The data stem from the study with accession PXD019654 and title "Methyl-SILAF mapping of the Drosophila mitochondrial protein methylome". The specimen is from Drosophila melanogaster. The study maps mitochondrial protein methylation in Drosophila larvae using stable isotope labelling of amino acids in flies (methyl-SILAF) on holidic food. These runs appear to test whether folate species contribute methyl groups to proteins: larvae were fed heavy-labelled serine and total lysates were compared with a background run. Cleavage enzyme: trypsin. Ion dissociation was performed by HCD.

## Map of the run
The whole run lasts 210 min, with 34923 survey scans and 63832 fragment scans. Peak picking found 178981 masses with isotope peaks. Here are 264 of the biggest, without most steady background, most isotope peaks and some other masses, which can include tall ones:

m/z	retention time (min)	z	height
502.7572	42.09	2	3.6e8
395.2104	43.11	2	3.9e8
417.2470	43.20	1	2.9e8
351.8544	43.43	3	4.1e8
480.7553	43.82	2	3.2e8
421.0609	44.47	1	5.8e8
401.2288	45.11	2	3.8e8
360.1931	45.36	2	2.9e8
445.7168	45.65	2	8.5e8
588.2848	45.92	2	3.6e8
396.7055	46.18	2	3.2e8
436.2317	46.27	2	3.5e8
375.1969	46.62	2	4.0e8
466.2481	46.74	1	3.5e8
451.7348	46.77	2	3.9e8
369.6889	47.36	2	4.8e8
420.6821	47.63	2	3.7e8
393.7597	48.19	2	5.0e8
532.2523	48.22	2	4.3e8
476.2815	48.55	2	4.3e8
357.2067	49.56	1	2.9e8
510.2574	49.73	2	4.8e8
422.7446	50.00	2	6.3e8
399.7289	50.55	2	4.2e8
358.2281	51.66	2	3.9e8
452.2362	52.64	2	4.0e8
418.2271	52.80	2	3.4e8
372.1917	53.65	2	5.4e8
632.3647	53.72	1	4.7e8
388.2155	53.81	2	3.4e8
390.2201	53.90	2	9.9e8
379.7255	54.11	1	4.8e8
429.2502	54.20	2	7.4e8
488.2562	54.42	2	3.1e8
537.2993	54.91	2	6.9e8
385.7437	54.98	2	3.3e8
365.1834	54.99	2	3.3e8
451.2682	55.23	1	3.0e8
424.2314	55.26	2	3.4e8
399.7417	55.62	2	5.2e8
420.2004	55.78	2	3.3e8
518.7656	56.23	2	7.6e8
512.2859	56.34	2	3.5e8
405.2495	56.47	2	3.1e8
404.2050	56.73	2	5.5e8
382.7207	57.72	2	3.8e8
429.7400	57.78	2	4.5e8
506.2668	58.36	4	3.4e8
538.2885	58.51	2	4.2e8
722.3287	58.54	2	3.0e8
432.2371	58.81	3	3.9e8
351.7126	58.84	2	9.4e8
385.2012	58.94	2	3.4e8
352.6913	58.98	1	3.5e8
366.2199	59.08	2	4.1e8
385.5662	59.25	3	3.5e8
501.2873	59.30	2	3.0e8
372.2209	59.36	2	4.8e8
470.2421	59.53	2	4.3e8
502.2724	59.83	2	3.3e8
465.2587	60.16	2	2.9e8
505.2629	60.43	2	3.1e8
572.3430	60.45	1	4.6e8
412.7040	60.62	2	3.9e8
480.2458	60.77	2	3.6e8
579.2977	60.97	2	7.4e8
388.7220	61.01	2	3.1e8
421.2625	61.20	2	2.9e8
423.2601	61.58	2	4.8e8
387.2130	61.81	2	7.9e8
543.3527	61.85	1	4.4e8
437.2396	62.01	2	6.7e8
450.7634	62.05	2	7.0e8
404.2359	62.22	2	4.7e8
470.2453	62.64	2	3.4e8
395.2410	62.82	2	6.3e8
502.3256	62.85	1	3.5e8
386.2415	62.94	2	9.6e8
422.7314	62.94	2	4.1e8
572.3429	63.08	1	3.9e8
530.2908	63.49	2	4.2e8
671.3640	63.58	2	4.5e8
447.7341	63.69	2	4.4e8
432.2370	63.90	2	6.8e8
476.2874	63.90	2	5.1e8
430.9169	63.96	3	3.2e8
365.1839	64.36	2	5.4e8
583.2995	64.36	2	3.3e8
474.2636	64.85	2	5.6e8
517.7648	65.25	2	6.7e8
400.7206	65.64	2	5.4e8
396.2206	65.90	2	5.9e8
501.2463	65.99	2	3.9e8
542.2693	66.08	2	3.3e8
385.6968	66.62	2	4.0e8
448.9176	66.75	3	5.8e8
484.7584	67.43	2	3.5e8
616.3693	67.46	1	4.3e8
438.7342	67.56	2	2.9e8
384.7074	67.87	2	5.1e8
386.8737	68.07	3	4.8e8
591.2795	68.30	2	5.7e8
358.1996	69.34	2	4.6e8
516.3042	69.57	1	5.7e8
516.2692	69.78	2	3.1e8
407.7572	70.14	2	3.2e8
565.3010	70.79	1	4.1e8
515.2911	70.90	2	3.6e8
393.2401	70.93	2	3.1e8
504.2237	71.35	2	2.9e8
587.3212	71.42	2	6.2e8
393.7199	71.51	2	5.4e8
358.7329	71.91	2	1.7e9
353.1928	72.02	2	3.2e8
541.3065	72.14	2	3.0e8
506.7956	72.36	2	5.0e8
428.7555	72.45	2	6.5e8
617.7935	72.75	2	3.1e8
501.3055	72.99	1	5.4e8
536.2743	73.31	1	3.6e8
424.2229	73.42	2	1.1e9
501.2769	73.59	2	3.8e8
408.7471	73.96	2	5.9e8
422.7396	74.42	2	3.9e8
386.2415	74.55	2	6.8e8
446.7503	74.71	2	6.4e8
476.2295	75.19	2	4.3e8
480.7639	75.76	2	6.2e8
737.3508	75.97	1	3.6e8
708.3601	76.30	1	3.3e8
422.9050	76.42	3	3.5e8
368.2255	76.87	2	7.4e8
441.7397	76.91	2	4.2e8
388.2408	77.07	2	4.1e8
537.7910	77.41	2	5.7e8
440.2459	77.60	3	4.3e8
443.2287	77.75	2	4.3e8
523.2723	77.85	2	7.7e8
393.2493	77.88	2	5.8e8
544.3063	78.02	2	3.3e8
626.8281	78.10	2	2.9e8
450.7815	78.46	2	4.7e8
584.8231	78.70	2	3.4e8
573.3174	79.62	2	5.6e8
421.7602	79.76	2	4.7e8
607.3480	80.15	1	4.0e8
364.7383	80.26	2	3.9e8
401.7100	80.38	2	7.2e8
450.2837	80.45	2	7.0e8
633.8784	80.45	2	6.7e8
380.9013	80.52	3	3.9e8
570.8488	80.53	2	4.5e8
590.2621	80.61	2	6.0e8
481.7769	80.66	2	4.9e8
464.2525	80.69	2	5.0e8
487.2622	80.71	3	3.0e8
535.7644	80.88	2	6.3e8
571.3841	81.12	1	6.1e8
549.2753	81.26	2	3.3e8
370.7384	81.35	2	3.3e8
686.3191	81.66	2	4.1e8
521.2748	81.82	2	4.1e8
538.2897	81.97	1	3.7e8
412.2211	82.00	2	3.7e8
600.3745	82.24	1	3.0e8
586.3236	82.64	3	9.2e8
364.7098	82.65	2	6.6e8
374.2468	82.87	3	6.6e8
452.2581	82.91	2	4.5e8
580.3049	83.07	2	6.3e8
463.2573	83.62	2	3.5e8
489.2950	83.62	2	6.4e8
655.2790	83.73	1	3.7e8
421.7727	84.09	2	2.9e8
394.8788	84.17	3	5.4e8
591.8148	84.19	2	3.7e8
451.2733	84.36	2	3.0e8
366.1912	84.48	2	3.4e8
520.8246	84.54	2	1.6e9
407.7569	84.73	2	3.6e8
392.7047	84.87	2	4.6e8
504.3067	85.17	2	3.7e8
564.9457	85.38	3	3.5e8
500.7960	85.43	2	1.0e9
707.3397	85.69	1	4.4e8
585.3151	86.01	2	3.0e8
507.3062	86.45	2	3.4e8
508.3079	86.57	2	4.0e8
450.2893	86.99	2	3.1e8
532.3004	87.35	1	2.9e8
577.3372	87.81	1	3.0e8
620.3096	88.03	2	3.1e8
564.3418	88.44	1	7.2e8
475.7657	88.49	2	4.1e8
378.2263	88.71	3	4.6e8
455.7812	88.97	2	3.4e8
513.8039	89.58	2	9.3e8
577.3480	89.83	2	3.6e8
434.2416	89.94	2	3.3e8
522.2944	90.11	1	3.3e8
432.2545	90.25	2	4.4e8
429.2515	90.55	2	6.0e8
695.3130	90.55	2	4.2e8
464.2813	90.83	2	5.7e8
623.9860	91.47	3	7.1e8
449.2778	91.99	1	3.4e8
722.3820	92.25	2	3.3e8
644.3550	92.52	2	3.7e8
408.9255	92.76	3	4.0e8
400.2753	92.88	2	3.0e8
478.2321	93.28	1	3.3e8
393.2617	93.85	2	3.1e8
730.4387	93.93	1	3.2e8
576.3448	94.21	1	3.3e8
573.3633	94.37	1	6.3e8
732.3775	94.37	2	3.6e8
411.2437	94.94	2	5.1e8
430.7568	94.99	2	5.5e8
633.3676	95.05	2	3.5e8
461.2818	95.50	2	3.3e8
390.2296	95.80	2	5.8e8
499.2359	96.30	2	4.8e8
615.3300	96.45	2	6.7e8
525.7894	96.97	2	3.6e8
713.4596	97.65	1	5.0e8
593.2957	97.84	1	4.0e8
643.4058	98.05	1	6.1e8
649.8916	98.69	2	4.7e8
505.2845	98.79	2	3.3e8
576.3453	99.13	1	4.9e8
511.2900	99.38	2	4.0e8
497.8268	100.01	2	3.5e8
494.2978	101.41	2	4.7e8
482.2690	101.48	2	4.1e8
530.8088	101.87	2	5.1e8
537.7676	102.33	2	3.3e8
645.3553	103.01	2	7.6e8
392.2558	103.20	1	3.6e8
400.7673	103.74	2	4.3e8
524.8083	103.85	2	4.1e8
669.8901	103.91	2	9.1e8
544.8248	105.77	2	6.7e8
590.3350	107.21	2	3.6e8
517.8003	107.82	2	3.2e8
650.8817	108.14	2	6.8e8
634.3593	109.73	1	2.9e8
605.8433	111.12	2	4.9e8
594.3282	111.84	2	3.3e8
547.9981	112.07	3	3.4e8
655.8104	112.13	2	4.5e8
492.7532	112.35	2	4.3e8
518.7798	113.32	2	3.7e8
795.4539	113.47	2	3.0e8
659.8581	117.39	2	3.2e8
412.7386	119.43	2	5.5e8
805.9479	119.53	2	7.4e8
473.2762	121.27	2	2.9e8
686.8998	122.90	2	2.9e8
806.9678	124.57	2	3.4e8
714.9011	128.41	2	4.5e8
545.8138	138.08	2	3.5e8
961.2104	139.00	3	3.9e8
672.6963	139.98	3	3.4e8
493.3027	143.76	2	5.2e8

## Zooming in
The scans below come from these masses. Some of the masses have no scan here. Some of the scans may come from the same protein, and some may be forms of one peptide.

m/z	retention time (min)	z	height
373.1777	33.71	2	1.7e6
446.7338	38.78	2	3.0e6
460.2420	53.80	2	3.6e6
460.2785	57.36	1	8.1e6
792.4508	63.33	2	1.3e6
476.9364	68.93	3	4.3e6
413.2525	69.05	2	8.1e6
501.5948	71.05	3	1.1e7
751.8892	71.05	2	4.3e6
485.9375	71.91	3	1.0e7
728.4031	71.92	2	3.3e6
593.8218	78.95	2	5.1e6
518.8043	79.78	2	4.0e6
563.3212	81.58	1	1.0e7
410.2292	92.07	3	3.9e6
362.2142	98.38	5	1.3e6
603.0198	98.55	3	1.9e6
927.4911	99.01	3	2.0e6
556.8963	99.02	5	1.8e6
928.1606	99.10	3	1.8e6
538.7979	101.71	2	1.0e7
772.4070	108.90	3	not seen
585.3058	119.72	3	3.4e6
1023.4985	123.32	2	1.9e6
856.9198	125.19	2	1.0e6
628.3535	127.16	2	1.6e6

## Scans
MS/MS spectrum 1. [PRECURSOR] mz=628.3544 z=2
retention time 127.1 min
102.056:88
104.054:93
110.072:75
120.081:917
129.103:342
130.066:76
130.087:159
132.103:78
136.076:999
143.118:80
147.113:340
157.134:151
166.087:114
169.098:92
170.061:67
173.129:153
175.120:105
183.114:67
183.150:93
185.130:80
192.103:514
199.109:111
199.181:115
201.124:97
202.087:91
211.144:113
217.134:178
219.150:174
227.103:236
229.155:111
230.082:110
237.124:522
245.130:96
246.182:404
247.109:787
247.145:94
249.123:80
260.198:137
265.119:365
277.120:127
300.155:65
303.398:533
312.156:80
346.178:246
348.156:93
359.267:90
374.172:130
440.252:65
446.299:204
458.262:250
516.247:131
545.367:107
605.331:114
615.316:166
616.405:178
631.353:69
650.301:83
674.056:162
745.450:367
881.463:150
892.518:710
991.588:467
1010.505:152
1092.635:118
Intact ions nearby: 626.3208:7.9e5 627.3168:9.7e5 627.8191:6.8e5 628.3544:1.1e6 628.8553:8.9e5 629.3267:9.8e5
Leading candidate: YTVFEAVSVLK
Confidence: 0.99
Competing matches: n/a
Source protein: RH49330p (Sccpdh2, Q9VG81)
Ion assignments: 102.056: imm. E, 120.081: imm. F, 129.103: y1-H2O, 130.087: y1-NH3, 136.076: imm. Y, 147.113: y1, 173.129: internal-TV-CO, 183.114: internal-TV-H2O, 201.124: internal-TV, 219.150: internal-VF-CO, 237.124: a2, 247.109: b2-H2O, 247.145: internal-VF, 249.123: internal-FE-CO, 260.198: y2, 265.119: b2, 277.120: internal-FE, 300.155: internal-EAV, 346.178: b3-H2O, 348.156: internal-FEA, 359.267: y3, 446.299: y4, 545.367: y5, 616.405: y6, 745.450: y7, 892.518: y8, 991.588: y9, 1092.635: y10

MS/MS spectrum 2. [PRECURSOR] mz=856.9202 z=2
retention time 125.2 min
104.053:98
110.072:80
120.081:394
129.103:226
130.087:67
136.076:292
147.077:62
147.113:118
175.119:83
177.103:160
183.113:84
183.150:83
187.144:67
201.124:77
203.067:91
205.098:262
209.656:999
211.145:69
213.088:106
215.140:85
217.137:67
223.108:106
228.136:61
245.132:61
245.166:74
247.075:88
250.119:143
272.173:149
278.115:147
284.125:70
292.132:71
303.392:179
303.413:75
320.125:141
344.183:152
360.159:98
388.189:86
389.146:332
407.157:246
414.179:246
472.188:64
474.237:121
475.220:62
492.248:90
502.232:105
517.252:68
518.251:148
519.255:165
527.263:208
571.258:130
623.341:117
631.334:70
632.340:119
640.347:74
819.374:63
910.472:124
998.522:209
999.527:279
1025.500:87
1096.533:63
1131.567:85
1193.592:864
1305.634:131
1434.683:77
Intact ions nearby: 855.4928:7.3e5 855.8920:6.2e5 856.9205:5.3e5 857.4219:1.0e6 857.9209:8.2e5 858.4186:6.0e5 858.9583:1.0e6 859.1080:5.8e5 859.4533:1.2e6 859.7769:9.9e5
Leading candidate: GFDSIPADMGVTFVEK
Confidence: 0.99
Competing matches: n/a
Source protein: RH49330p (Sccpdh2, Q9VG81)
Ion assignments: 104.053: imm. M, 120.081: imm. F, 129.103: y1-H2O, 130.087: y1-NH3, 147.113: y1, 177.103: a2, 205.098: b2, 284.125: internal-PAD, 292.132: a3, 320.125: b3, 389.146: b4-H2O, 407.157: b4, 472.188: internal-PADMG, 502.232: b5-H2O, 571.258: internal-PADMGV, 623.341: y5, 910.472: y8, 1025.500: y9, 1096.533: y10, 1193.592: y11

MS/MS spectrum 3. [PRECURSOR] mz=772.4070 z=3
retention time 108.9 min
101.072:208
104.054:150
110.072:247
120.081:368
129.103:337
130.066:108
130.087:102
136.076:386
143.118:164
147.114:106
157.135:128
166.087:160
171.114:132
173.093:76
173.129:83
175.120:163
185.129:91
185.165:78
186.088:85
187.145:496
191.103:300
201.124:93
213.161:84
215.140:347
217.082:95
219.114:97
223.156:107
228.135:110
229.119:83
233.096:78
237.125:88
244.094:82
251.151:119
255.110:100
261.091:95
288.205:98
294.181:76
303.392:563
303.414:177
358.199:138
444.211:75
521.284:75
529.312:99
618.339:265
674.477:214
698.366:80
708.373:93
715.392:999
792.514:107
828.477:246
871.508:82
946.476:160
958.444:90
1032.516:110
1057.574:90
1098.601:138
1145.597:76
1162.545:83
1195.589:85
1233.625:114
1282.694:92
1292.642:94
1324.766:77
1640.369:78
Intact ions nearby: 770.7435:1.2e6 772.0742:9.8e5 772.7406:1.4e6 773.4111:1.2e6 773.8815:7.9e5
Leading candidate: TILNESDKMPGSGGVLPPGAAFR selected as M+1
Confidence: 0.90
Competing matches: n/a
Source protein: RH49330p (Sccpdh2, Q9VG81)
Ion assignments: 104.054: imm. M, 120.081: imm. F, 175.120: y1, 187.145: a2, 215.140: b2, 358.199: y7++, 444.211: internal-LNES, 521.284: y5, 618.339: y6, 698.366: y7-NH3, 715.392: y7, 828.477: y8, 1032.516: b9, 1282.694: y14

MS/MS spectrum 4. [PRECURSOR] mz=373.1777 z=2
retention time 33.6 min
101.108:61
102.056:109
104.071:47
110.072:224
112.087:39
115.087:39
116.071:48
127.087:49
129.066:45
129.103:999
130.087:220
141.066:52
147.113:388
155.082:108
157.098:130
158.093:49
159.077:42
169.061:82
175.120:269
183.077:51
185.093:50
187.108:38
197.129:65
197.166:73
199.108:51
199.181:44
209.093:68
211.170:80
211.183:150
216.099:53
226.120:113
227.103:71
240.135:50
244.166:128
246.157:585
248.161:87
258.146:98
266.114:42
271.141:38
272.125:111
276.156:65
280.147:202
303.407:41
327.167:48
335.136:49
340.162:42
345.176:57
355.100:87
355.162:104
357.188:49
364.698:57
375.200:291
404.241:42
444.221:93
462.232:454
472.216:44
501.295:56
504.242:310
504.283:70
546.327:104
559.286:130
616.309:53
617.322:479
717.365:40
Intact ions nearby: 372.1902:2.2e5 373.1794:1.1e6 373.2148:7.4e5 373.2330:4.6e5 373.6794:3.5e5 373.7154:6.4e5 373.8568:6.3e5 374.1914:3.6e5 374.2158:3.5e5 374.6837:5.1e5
Leading candidate: EGPSEAR
Confidence: 0.99
Competing matches: n/a
Source protein: RH49330p (Sccpdh2, Q9VG81)
Ion assignments: 102.056: a1, 112.087: imm. R-NH3, 158.093: y1-NH3, 159.077: a2, 169.061: b2-H2O, 175.120: y1, 246.157: y2, 266.114: b3-H2O, 271.141: y5-H2O++, 280.147: y5++, 357.188: y3-H2O, 375.200: y3, 444.221: y4-H2O, 462.232: y4, 559.286: y5, 616.309: y6

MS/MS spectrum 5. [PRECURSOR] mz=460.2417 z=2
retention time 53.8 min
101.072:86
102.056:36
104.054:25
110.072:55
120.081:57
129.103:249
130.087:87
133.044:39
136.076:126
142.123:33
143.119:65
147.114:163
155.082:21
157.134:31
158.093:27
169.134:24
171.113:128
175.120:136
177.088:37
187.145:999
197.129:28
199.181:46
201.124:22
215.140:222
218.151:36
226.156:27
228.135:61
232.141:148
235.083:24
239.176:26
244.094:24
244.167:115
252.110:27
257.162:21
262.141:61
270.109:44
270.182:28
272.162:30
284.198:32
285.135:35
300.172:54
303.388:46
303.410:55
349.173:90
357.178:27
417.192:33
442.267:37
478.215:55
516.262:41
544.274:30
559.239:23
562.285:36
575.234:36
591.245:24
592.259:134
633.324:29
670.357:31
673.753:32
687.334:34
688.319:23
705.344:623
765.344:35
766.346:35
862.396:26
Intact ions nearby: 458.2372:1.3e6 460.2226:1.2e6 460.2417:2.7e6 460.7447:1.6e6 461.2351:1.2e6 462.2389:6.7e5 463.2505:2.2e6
Leading candidate: TILNESDK
Confidence: 0.99
Competing matches: n/a
Source protein: RH49330p (Sccpdh2, Q9VG81)
Ion assignments: 102.056: imm. E, 129.103: y1-H2O, 130.087: y1-NH3, 147.114: y1, 187.145: a2, 197.129: b2-H2O, 215.140: b2, 228.135: internal-LN, 244.094: internal-NE, 262.141: y2, 349.173: y3, 357.178: internal-LNE, 442.267: b4, 478.215: y4, 575.234: y5-NH3, 592.259: y5, 687.334: y6-H2O, 688.319: y6-NH3, 705.344: y6
Looks chimeric with: KQC(+57.02)VPGDEGYPK [z=3] - 244.167: y2, 257.162: b2, 417.192: b3, 516.262: b4, 765.344: y7, 862.396: y8

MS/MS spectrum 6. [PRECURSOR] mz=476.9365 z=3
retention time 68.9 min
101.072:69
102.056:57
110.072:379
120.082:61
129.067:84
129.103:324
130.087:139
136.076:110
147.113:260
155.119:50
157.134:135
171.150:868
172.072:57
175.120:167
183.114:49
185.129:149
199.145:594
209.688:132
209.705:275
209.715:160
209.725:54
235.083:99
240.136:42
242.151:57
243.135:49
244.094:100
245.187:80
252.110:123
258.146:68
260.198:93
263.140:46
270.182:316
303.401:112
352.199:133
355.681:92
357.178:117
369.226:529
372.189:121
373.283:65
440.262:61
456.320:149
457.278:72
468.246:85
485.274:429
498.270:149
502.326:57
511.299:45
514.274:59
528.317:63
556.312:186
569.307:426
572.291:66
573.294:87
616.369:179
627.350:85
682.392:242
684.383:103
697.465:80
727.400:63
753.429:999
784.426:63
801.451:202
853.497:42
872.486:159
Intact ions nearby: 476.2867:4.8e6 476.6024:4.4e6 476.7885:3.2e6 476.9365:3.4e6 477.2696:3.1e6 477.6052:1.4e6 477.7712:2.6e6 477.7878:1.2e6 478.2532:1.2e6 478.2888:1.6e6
Leading candidate: KENIAAGQNELLK selected as M+1
Confidence: 0.99
Competing matches: n/a
Source protein: Fructose-bisphosphate aldolase (Ald1, P07764)
Ion assignments: 101.072: imm. Q, 102.056: imm. E, 129.103: y1-H2O, 130.087: y1-NH3, 147.113: y1, 240.136: b2-H2O, 258.146: b2, 260.198: y2, 357.178: internal-ENI, 372.189: b3, 373.283: y3, 457.278: a4, 468.246: b4-NH3, 485.274: b4, 502.326: y4, 528.317: a5, 556.312: b5, 616.369: y5, 627.350: b6, 727.400: y6-NH3, 784.426: y7-NH3, 801.451: y7, 872.486: y8

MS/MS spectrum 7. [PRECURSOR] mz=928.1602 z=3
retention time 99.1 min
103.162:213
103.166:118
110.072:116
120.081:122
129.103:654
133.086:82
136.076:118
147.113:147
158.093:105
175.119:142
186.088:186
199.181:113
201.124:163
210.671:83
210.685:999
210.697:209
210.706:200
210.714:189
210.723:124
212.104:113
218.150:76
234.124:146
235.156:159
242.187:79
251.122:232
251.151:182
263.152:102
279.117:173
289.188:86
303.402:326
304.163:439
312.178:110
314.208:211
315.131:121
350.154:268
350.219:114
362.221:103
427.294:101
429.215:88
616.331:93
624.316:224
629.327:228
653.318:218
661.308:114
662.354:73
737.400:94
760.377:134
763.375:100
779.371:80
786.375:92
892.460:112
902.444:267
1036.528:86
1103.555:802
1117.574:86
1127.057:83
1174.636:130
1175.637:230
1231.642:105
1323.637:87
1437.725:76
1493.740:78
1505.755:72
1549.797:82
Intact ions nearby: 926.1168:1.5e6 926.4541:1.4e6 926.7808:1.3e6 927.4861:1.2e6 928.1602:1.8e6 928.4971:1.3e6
Leading candidate: ALSDHHVYLEGTLLKPNMVTAGQSAK selected as M+2
Confidence: 0.90
Competing matches: n/a
Source protein: Fructose-bisphosphate aldolase (Ald1, P07764)
Ion assignments: 110.072: imm. H, 129.103: y1-H2O, 136.076: imm. Y, 147.113: y1, 201.124: y2-NH3, 218.150: y2, 616.331: y12++, 653.318: b12-H2O++, 661.308: b6, 662.354: y7, 760.377: b7, 892.460: y9, 1036.528: b9, 1103.555: y11, 1231.642: y12, 1323.637: b12, 1549.797: b14

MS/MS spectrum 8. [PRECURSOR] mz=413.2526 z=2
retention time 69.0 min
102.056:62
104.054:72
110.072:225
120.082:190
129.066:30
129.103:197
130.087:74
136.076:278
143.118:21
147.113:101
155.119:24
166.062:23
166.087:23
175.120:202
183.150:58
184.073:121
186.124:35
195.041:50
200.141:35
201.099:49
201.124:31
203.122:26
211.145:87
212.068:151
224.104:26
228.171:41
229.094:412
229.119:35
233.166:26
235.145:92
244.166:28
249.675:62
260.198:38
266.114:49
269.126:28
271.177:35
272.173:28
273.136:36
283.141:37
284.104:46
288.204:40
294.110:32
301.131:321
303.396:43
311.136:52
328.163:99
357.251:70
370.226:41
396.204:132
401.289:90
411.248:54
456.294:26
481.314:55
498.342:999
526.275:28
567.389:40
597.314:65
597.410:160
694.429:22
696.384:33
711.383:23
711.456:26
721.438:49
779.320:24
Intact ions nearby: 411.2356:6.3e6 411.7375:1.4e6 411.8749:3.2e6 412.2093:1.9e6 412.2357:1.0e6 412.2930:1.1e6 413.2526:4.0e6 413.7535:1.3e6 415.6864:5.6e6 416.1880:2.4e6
Leading candidate: NNVPLIR
Confidence: 0.99
Competing matches: n/a
Source protein: Fructose-bisphosphate aldolase (Ald1, P07764)
Ion assignments: 175.120: y1, 183.150: internal-PL-CO, 201.099: a2, 211.145: internal-PL, 212.068: b2-NH3, 229.094: b2, 249.675: y4++, 271.177: y2-NH3, 288.204: y2, 311.136: b3-NH3, 328.163: b3, 401.289: y3, 481.314: y4-NH3, 498.342: y4, 597.410: y5, 694.429: y6-NH3, 711.456: y6

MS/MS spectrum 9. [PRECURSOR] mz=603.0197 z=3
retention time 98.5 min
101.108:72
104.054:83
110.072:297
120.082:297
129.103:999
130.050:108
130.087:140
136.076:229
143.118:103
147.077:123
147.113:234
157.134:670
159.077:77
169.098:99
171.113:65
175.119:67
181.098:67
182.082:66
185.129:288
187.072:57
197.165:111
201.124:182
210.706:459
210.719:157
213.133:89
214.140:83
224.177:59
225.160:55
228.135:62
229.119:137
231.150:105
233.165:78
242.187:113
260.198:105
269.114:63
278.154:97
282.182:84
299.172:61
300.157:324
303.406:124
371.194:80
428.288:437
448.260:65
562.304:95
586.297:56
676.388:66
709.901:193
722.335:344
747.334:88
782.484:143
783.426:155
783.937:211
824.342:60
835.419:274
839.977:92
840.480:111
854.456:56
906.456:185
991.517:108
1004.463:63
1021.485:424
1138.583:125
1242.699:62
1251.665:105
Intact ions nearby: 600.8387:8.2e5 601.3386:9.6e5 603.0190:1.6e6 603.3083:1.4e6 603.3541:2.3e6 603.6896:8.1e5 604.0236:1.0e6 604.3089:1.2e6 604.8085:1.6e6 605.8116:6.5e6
Leading candidate: KLFPERLPNFHPALK
Confidence: 0.99
Competing matches: n/a
Source protein: RH49330p (Sccpdh2, Q9VG81)
Ion assignments: 101.108: a1, 110.072: imm. H, 120.082: imm. F, 129.103: y1-H2O, 130.087: y1-NH3, 147.113: y1, 224.177: b2-H2O, 225.160: b2-NH3, 242.187: b2, 260.198: y2, 282.182: internal-PAL, 299.172: b5-H2O++, 428.288: y4, 709.901: y12++, 839.977: y14++, 840.480: y14++ isotope, 1242.699: b10

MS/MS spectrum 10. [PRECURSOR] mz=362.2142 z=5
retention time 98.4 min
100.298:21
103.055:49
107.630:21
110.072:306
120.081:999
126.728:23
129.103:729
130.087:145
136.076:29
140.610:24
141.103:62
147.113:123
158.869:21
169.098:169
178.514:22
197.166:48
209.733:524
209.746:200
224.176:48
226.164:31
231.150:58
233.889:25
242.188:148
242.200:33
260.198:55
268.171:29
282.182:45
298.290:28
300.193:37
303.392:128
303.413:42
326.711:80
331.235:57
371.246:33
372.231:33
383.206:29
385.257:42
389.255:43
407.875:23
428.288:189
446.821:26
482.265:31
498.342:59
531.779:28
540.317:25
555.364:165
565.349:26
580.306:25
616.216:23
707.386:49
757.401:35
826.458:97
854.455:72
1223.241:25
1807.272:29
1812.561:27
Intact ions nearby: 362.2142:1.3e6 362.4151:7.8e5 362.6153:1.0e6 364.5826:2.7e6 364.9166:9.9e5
The same neutral mass as scan 9, in a different charge state and at about the same time. Recurring here: that scan's b2, y1, y2 and y4.
Leading candidate: KLFPERLPNFHPALK
Confidence: 0.99
Competing matches: n/a
Source protein: RH49330p (Sccpdh2, Q9VG81)
Ion assignments: 110.072: imm. H, 120.081: imm. F, 129.103: y1-H2O, 130.087: y1-NH3, 141.103: internal-PA-CO, 147.113: y1, 169.098: internal-PA, 224.176: b2-H2O, 242.188: b2, 260.198: y2, 282.182: internal-PAL, 331.235: y3, 371.246: b3-H2O, 372.231: b3-NH3, 383.206: internal-PER, 389.255: b3, 428.288: y4, 565.349: y5, 707.386: internal-PERLPN, 826.458: y7

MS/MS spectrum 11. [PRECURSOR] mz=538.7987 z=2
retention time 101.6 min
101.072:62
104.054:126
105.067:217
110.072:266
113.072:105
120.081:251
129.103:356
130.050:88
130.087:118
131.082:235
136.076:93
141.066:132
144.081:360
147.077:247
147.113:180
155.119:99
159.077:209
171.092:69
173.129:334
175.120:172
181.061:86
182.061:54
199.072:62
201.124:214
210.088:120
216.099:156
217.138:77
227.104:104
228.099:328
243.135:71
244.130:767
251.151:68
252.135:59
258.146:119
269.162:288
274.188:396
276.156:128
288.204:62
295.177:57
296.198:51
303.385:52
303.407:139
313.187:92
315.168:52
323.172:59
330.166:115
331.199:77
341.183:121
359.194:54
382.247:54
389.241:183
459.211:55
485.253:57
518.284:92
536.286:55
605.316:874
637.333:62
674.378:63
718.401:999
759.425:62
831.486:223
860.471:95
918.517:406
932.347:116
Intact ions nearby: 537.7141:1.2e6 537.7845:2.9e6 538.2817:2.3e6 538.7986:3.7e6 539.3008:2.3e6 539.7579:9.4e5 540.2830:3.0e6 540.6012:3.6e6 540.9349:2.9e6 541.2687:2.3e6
Leading candidate: GTSLISELEK
Confidence: 0.99
Competing matches: n/a
Source protein: RH49330p (Sccpdh2, Q9VG81)
Ion assignments: 129.103: y1-H2O, 130.087: y1-NH3, 131.082: a2, 141.066: b2-H2O, 147.113: y1, 159.077: b2, 228.099: b3-H2O, 258.146: y2-H2O, 276.156: y2, 330.166: internal-ISE, 331.199: a4, 341.183: b4-H2O, 359.194: b4, 389.241: y3, 459.211: internal-SELE, 518.284: y4, 605.316: y5, 718.401: y6, 831.486: y7, 918.517: y8

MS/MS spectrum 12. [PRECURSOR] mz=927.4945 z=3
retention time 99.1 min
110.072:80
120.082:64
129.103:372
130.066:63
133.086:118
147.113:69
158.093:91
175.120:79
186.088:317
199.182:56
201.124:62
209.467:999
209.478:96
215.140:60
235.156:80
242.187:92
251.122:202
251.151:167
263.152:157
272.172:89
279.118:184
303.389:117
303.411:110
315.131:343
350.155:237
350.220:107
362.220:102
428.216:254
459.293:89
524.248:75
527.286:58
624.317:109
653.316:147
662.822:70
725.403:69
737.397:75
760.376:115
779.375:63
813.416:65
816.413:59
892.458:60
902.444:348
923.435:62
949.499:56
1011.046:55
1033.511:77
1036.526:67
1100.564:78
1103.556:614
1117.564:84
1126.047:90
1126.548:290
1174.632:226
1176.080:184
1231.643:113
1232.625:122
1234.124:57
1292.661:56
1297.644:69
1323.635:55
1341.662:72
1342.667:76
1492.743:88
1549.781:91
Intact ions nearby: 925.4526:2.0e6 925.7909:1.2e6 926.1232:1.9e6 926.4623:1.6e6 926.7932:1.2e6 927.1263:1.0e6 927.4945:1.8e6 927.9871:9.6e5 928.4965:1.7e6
Leading candidate: ALSDHHVYLEGTLLKPNMVTAGQSAK
Confidence: 0.90
Competing matches: n/a
Source protein: Fructose-bisphosphate aldolase (Ald1, P07764)
Ion assignments: 110.072: imm. H, 129.103: y1-H2O, 147.113: y1, 201.124: y2-NH3, 524.248: b5, 653.316: b12-H2O++, 760.376: b7, 892.458: y9, 923.435: b8, 1011.046: y19++, 1036.526: b9, 1103.556: y11, 1231.643: y12, 1323.635: b12

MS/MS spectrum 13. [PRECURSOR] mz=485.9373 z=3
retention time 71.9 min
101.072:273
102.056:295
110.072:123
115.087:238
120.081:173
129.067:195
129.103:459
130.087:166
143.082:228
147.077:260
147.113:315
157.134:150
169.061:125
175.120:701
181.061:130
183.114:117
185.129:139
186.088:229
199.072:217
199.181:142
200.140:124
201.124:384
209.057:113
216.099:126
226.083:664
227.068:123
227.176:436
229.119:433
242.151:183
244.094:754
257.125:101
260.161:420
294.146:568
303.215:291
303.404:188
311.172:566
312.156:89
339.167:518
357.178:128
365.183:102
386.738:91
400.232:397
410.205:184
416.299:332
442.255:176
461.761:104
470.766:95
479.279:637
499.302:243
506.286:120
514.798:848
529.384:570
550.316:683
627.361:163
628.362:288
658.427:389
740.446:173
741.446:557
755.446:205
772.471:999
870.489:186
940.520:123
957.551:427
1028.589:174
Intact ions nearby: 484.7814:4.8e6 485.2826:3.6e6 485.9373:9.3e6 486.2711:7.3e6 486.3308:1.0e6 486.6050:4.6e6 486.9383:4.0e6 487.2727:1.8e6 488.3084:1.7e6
Leading candidate: ENIAAGQNELLKR
Confidence: 0.99
Competing matches: n/a
Source protein: Fructose-bisphosphate aldolase (Ald1, P07764)
Ion assignments: 101.072: imm. Q, 102.056: a1, 115.087: internal-AA-CO, 129.067: internal-AG, 143.082: internal-AA, 157.134: internal-IA-CO, 175.120: y1, 185.129: internal-IA, 186.088: internal-GQ, 199.181: internal-LL-CO, 200.140: y3-NH3++, 216.099: a2, 226.083: b2-H2O, 227.068: b2-NH3, 227.176: internal-LL, 244.094: b2, 257.125: internal-AGQ, 303.215: y2, 339.167: b3-H2O, 357.178: b3, 386.738: y6++, 410.205: b4-H2O, 416.299: y3, 442.255: y7-NH3++, 470.766: y8-NH3++, 479.279: y8++, 506.286: y9-NH3++, 514.798: y9++, 529.384: y4, 550.316: y10++, 658.427: y5, 755.446: y6-NH3, 772.471: y6, 940.520: y8-NH3, 957.551: y8, 1028.589: y9

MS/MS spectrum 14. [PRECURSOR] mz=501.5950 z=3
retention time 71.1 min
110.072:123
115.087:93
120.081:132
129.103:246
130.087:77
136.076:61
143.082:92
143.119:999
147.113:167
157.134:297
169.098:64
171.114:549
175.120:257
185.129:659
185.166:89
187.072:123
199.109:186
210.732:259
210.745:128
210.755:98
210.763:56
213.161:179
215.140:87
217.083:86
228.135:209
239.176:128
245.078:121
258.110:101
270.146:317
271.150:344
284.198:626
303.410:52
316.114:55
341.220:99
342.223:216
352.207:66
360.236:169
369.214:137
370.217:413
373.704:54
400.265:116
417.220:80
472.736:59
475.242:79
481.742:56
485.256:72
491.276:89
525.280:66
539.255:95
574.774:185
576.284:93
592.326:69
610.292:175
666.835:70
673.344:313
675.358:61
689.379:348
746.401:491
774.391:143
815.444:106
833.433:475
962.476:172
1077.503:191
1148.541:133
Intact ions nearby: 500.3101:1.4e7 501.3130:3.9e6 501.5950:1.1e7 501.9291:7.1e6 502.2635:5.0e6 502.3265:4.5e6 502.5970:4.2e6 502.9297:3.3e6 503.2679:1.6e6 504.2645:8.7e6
Leading candidate: GILAADESGPTMGKR
Confidence: 0.99
Competing matches: n/a
Source protein: Fructose-bisphosphate aldolase (Ald1, P07764)
Ion assignments: 115.087: internal-AA-CO, 143.082: internal-AA, 143.119: a2, 157.134: internal-LA-CO, 171.114: b2, 175.120: y1, 185.129: internal-LA, 187.072: internal-AD, 199.109: internal-PT, 217.083: internal-ES, 245.078: internal-DE, 258.110: internal-AAD, 284.198: b3, 316.114: internal-ADE, 360.236: y3, 373.704: y7++, 417.220: y8++, 472.736: y9-H2O++, 481.742: y9++, 491.276: y4, 539.255: y10++, 574.774: y11++, 592.326: y5, 610.292: y12++, 666.835: y13++, 689.379: y6, 746.401: y7, 833.433: y8, 962.476: y9, 1077.503: y10, 1148.541: y11

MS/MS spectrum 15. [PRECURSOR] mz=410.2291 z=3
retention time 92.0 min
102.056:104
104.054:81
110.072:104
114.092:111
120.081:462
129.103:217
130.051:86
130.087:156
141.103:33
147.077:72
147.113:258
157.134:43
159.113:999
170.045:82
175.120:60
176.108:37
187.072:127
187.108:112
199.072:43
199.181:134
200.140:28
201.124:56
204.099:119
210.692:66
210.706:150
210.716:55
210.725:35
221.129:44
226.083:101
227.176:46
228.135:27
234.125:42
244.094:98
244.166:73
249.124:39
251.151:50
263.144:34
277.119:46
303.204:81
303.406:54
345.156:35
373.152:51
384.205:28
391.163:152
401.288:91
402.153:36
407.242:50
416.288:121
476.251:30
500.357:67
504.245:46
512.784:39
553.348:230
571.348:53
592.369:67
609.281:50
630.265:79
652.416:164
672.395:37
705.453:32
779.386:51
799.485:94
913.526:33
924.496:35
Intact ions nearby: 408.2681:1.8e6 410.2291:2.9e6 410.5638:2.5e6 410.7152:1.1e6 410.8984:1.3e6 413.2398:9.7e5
Leading candidate: SVENFVHLGVK
Confidence: 0.99
Competing matches: n/a
Source protein: RH49330p (Sccpdh2, Q9VG81)
Ion assignments: 102.056: imm. E, 110.072: imm. H, 120.081: imm. F, 129.103: y1-H2O, 130.087: y1-NH3, 147.113: y1, 159.113: a2, 187.108: b2, 226.083: internal-EN-H2O, 244.094: internal-EN, 251.151: internal-HL, 303.204: y3, 373.152: internal-ENF-H2O, 384.205: internal-FVH, 391.163: internal-ENF, 407.242: internal-VHLG, 416.288: y4, 512.784: y9-H2O++, 553.348: y5, 652.416: y6, 799.485: y7, 913.526: y8

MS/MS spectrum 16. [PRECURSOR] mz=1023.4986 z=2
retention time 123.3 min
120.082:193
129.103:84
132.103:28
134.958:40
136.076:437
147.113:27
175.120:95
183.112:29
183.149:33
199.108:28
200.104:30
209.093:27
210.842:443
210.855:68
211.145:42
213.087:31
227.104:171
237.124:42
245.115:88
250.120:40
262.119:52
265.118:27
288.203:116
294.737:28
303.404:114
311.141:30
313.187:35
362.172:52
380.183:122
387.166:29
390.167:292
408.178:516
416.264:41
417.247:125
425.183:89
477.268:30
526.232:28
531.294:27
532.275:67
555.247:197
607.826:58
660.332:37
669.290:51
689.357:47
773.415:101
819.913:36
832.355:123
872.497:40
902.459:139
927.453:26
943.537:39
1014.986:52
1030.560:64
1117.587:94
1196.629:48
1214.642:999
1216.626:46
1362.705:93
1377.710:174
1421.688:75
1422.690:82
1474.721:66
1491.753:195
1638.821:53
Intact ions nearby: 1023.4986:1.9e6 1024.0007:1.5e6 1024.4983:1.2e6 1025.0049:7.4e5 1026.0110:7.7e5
Leading candidate: (+42.01)-TTYFNYPSKELQDELR
Confidence: 0.99
Competing matches: n/a
Source protein: Fructose-bisphosphate aldolase (Ald1, P07764)
Ion assignments: 120.082: imm. F, 136.076: imm. Y, 175.120: y1, 227.104: b2-H2O, 237.124: internal-TY-CO, 245.115: b2, 262.119: internal-FN, 265.118: internal-TY, 288.203: y2, 311.141: internal-YF, 313.187: internal-PSK, 380.183: a3, 390.167: b3-H2O, 408.178: b3, 417.247: y3, 425.183: internal-YFN, 526.232: internal-TYFN, 532.275: y4, 555.247: b4, 607.826: y10++, 660.332: y5, 669.290: b5, 689.357: y11++, 773.415: y6, 819.913: y13++, 832.355: b6, 902.459: y7, 1014.986: precursor-NH3++, 1030.560: y8, 1117.587: y9, 1196.629: y10-H2O, 1214.642: y10, 1377.710: y11, 1474.721: y12-NH3, 1491.753: y12, 1638.821: y13

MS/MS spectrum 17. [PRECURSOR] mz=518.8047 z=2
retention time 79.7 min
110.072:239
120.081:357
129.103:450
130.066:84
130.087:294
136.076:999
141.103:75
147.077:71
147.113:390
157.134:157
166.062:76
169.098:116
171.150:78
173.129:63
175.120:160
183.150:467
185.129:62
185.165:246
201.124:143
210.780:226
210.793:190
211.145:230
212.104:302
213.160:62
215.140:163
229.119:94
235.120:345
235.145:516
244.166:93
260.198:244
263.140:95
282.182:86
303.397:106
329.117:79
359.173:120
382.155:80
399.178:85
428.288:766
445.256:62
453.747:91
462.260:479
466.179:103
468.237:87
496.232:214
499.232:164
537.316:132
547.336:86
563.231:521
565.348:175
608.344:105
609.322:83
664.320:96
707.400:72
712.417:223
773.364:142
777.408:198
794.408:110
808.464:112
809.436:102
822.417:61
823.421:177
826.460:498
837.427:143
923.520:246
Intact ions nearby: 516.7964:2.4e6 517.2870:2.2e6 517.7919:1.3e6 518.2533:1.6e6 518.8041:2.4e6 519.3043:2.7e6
Against scan 10, the neutral mass is about 770.44 Da lighter. Shared peaks include that scan's y1, y2, y4, y5 and y7.
Leading candidate: LPNFHPALK
Confidence: 0.99
Competing matches: n/a
Source protein: RH49330p (Sccpdh2, Q9VG81)
Ion assignments: 110.072: imm. H, 120.081: imm. F, 129.103: y1-H2O, 130.087: y1-NH3, 147.113: y1, 183.150: a2, 211.145: b2, 260.198: y2, 282.182: internal-PAL, 359.173: internal-PNF, 399.178: internal-NFH, 428.288: y4, 453.747: y8-NH3++, 462.260: y8++, 496.232: internal-PNFH, 565.348: y5, 609.322: b5, 664.320: internal-PNFHPA, 712.417: y6, 777.408: b7, 809.436: y7-NH3, 826.460: y7, 923.520: y8

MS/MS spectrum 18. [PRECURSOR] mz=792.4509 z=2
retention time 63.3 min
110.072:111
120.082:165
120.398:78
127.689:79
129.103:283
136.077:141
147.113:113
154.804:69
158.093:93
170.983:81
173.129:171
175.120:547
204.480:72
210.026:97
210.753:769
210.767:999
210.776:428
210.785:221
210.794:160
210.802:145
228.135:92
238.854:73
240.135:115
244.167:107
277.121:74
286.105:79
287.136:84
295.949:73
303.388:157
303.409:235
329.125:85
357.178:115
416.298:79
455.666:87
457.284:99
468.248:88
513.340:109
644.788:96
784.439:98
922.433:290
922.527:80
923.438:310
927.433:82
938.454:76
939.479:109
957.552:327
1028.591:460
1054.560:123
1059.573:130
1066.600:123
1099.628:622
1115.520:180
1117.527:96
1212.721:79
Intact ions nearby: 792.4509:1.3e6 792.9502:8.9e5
Against scan 13, this peptide measures about 128.10 Da heavier. The peaks in common include scan 13's y1, y3, y8 and y9.
Leading candidate: KENIAAGQNELLKR
Confidence: 0.90
Competing matches: n/a
Source protein: Fructose-bisphosphate aldolase (Ald1, P07764)
Ion assignments: 158.093: y1-NH3, 175.120: y1, 240.135: b2-H2O, 357.178: internal-ENI, 416.298: y3, 468.248: b4-NH3, 957.552: y8, 1028.591: y9, 1099.628: y10, 1212.721: y11

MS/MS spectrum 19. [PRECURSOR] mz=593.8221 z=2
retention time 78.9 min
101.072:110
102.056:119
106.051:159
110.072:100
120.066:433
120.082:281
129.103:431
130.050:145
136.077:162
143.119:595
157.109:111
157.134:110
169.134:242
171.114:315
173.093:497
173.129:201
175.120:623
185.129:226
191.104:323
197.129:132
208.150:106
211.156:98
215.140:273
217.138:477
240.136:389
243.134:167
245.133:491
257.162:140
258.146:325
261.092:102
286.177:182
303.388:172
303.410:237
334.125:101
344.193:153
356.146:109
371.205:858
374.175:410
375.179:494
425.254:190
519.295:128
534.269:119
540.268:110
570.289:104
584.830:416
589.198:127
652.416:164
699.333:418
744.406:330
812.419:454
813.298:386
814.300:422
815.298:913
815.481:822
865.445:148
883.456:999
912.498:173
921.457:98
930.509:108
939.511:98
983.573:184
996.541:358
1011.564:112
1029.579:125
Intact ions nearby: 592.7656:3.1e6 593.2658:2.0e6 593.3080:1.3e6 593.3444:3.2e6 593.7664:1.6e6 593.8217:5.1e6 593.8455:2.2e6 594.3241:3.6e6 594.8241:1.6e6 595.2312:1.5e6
Leading candidate: KNTPEEIALAT
Confidence: 0.99
Competing matches: n/a
Source protein: Fructose-bisphosphate aldolase (Ald1, P07764)
Ion assignments: 102.056: y1-H2O, 120.066: y1, 173.093: y2-H2O, 191.104: y2, 286.177: y3-H2O, 344.193: b3, 356.146: internal-PEE, 540.268: internal-PEEIA, 570.289: b5, 699.333: b6, 812.419: b7, 865.445: b8-H2O, 883.456: b8, 996.541: b9

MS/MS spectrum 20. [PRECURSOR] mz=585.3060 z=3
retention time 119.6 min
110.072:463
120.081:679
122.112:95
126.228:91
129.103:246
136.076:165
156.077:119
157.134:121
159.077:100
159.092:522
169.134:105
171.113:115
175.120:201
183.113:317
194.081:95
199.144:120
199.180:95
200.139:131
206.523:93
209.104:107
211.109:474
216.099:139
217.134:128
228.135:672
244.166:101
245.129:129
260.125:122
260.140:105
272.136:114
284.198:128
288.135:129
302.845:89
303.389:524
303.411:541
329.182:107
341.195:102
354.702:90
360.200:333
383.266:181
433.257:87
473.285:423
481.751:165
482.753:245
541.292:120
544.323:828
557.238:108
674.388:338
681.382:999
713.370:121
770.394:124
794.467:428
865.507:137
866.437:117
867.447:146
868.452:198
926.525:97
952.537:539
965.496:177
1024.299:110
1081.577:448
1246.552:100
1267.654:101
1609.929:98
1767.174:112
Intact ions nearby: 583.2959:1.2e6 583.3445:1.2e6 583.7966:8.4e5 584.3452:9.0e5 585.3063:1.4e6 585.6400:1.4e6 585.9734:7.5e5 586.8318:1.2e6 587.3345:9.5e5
Leading candidate: LNTGTWESAIHAIANR
Confidence: 0.99
Competing matches: n/a
Source protein: RH49330p (Sccpdh2, Q9VG81)
Ion assignments: 110.072: imm. H, 159.077: internal-TG, 159.092: imm. W, 175.120: y1, 200.139: a2, 209.104: internal-HA, 211.109: b2-NH3, 216.099: internal-NT, 228.135: b2, 260.125: internal-TGT, 260.140: internal-TW-CO, 272.136: y2-NH3, 288.135: internal-TW, 329.182: b3, 341.195: y6++, 360.200: y3, 433.257: y8++, 473.285: y4, 541.292: y10++, 544.323: y5, 681.382: y6, 713.370: y13++, 794.467: y7, 865.507: y8, 952.537: y9, 1081.577: y10, 1267.654: y11

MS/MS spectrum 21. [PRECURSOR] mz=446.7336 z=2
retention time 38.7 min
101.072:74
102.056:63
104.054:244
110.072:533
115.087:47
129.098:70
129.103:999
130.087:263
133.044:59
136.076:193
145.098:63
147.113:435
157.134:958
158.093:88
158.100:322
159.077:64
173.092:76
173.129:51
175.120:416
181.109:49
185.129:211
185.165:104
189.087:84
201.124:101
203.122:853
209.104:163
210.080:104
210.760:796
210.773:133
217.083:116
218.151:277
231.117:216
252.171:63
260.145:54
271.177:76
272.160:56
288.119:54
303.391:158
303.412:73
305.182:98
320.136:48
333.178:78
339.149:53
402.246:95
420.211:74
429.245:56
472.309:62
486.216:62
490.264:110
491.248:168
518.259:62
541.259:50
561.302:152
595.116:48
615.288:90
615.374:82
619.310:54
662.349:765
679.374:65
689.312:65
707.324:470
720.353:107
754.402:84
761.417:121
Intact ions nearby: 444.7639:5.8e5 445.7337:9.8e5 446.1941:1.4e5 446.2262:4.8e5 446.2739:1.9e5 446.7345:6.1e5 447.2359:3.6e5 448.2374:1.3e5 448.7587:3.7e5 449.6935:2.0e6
Leading candidate: MVTAGQSAK
Confidence: 0.99
Competing matches: n/a
Source protein: Fructose-bisphosphate aldolase (Ald1, P07764)
Ion assignments: 101.072: imm. Q, 104.054: imm. M, 129.103: y1-H2O, 130.087: y1-NH3, 147.113: y1, 201.124: y2-NH3, 203.122: a2, 218.151: y2, 231.117: b2, 272.160: internal-VTA, 305.182: y3, 490.264: y5, 561.302: y6, 662.349: y7, 761.417: y8

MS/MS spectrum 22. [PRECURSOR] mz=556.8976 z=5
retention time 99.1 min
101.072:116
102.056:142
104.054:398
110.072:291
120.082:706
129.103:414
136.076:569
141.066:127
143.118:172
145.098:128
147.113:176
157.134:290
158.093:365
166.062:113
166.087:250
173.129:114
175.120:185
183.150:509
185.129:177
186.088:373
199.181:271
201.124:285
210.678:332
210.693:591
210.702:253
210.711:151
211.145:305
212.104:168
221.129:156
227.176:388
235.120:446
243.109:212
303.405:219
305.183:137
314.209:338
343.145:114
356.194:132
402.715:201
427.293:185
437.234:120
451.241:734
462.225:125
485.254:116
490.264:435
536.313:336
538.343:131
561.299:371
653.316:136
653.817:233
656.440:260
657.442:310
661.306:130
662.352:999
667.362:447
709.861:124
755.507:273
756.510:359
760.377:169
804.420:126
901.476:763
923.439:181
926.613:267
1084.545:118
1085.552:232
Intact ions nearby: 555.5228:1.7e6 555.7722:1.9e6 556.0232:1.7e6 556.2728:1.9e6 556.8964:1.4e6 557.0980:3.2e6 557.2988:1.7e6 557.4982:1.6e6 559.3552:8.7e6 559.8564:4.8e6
The same neutral mass as scan 12, at another charge and at about the same time. Shared peaks include scan 12's b7, b8 and y1.
Leading candidate: ALSDHHVYLEGTLLKPNMVTAGQSAK
Confidence: 0.90
Competing matches: n/a
Source protein: Fructose-bisphosphate aldolase (Ald1, P07764)
Ion assignments: 101.072: imm. Q, 102.056: imm. E, 104.054: imm. M, 110.072: imm. H, 129.103: y1-H2O, 136.076: imm. Y, 147.113: y1, 157.134: a2, 185.129: b2, 201.124: y2-NH3, 305.183: y3, 343.145: internal-PNM, 462.225: b8++, 490.264: y5, 561.299: y6, 653.316: b12-H2O++, 661.306: b6, 662.352: y7, 709.861: b13-H2O++, 760.377: b7, 923.439: b8, 1085.552: y11-H2O
Looks chimeric with: NAGIVPTVLVK [z=2] - 186.088: b2, 243.109: b3, 356.194: b4, 656.440: y6, 755.507: y7

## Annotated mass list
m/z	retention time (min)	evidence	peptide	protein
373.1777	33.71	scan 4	EGPSEAR	Sccpdh2
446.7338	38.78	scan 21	MVTAGQSAK	Ald1
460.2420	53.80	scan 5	TILNESDK	Sccpdh2
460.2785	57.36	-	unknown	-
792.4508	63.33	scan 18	KENIAAGQNELLKR	Ald1
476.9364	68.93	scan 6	KENIAAGQNELLK selected as M+1	Ald1
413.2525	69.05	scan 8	NNVPLIR	Ald1
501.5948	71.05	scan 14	GILAADESGPTMGKR	Ald1
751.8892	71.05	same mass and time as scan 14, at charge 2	GILAADESGPTMGKR	Ald1
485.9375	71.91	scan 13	ENIAAGQNELLKR	Ald1
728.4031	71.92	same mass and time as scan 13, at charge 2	ENIAAGQNELLKR	Ald1
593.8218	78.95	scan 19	KNTPEEIALAT	Ald1
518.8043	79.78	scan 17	LPNFHPALK	Sccpdh2
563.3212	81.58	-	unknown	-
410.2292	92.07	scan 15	SVENFVHLGVK	Sccpdh2
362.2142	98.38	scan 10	KLFPERLPNFHPALK	Sccpdh2
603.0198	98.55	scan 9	KLFPERLPNFHPALK	Sccpdh2
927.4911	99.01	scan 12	ALSDHHVYLEGTLLKPNMVTAGQSAK	Ald1
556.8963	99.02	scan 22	ALSDHHVYLEGTLLKPNMVTAGQSAK	Ald1
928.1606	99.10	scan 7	ALSDHHVYLEGTLLKPNMVTAGQSAK selected as M+2	Ald1
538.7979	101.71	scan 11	GTSLISELEK	Sccpdh2
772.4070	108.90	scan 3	TILNESDKMPGSGGVLPPGAAFR selected as M+1	Sccpdh2
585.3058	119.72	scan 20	LNTGTWESAIHAIANR	Sccpdh2
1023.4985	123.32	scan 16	(+42.01)-TTYFNYPSKELQDELR	Ald1
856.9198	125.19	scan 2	GFDSIPADMGVTFVEK	Sccpdh2
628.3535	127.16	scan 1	YTVFEAVSVLK	Sccpdh2

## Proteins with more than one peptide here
- Scans 1, 2, 3, 4, 5, 9, 10, 11, 15, 17 and 20: 10 peptides of RH49330p (Sccpdh2, Q9VG81). These scans cover residues 20-30, 143-158, 166-176, 187-202, 211-225, 320-326 and 386-418 of its 431 residues.
- Scans 6, 7, 8, 12, 13, 14, 16, 18, 19, 21 and 22: 9 peptides of Fructose-bisphosphate aldolase (Ald1, P07764). These scans cover residues 2-17, 29-43, 216-252, 287-293 and 317-330 of its 361 residues.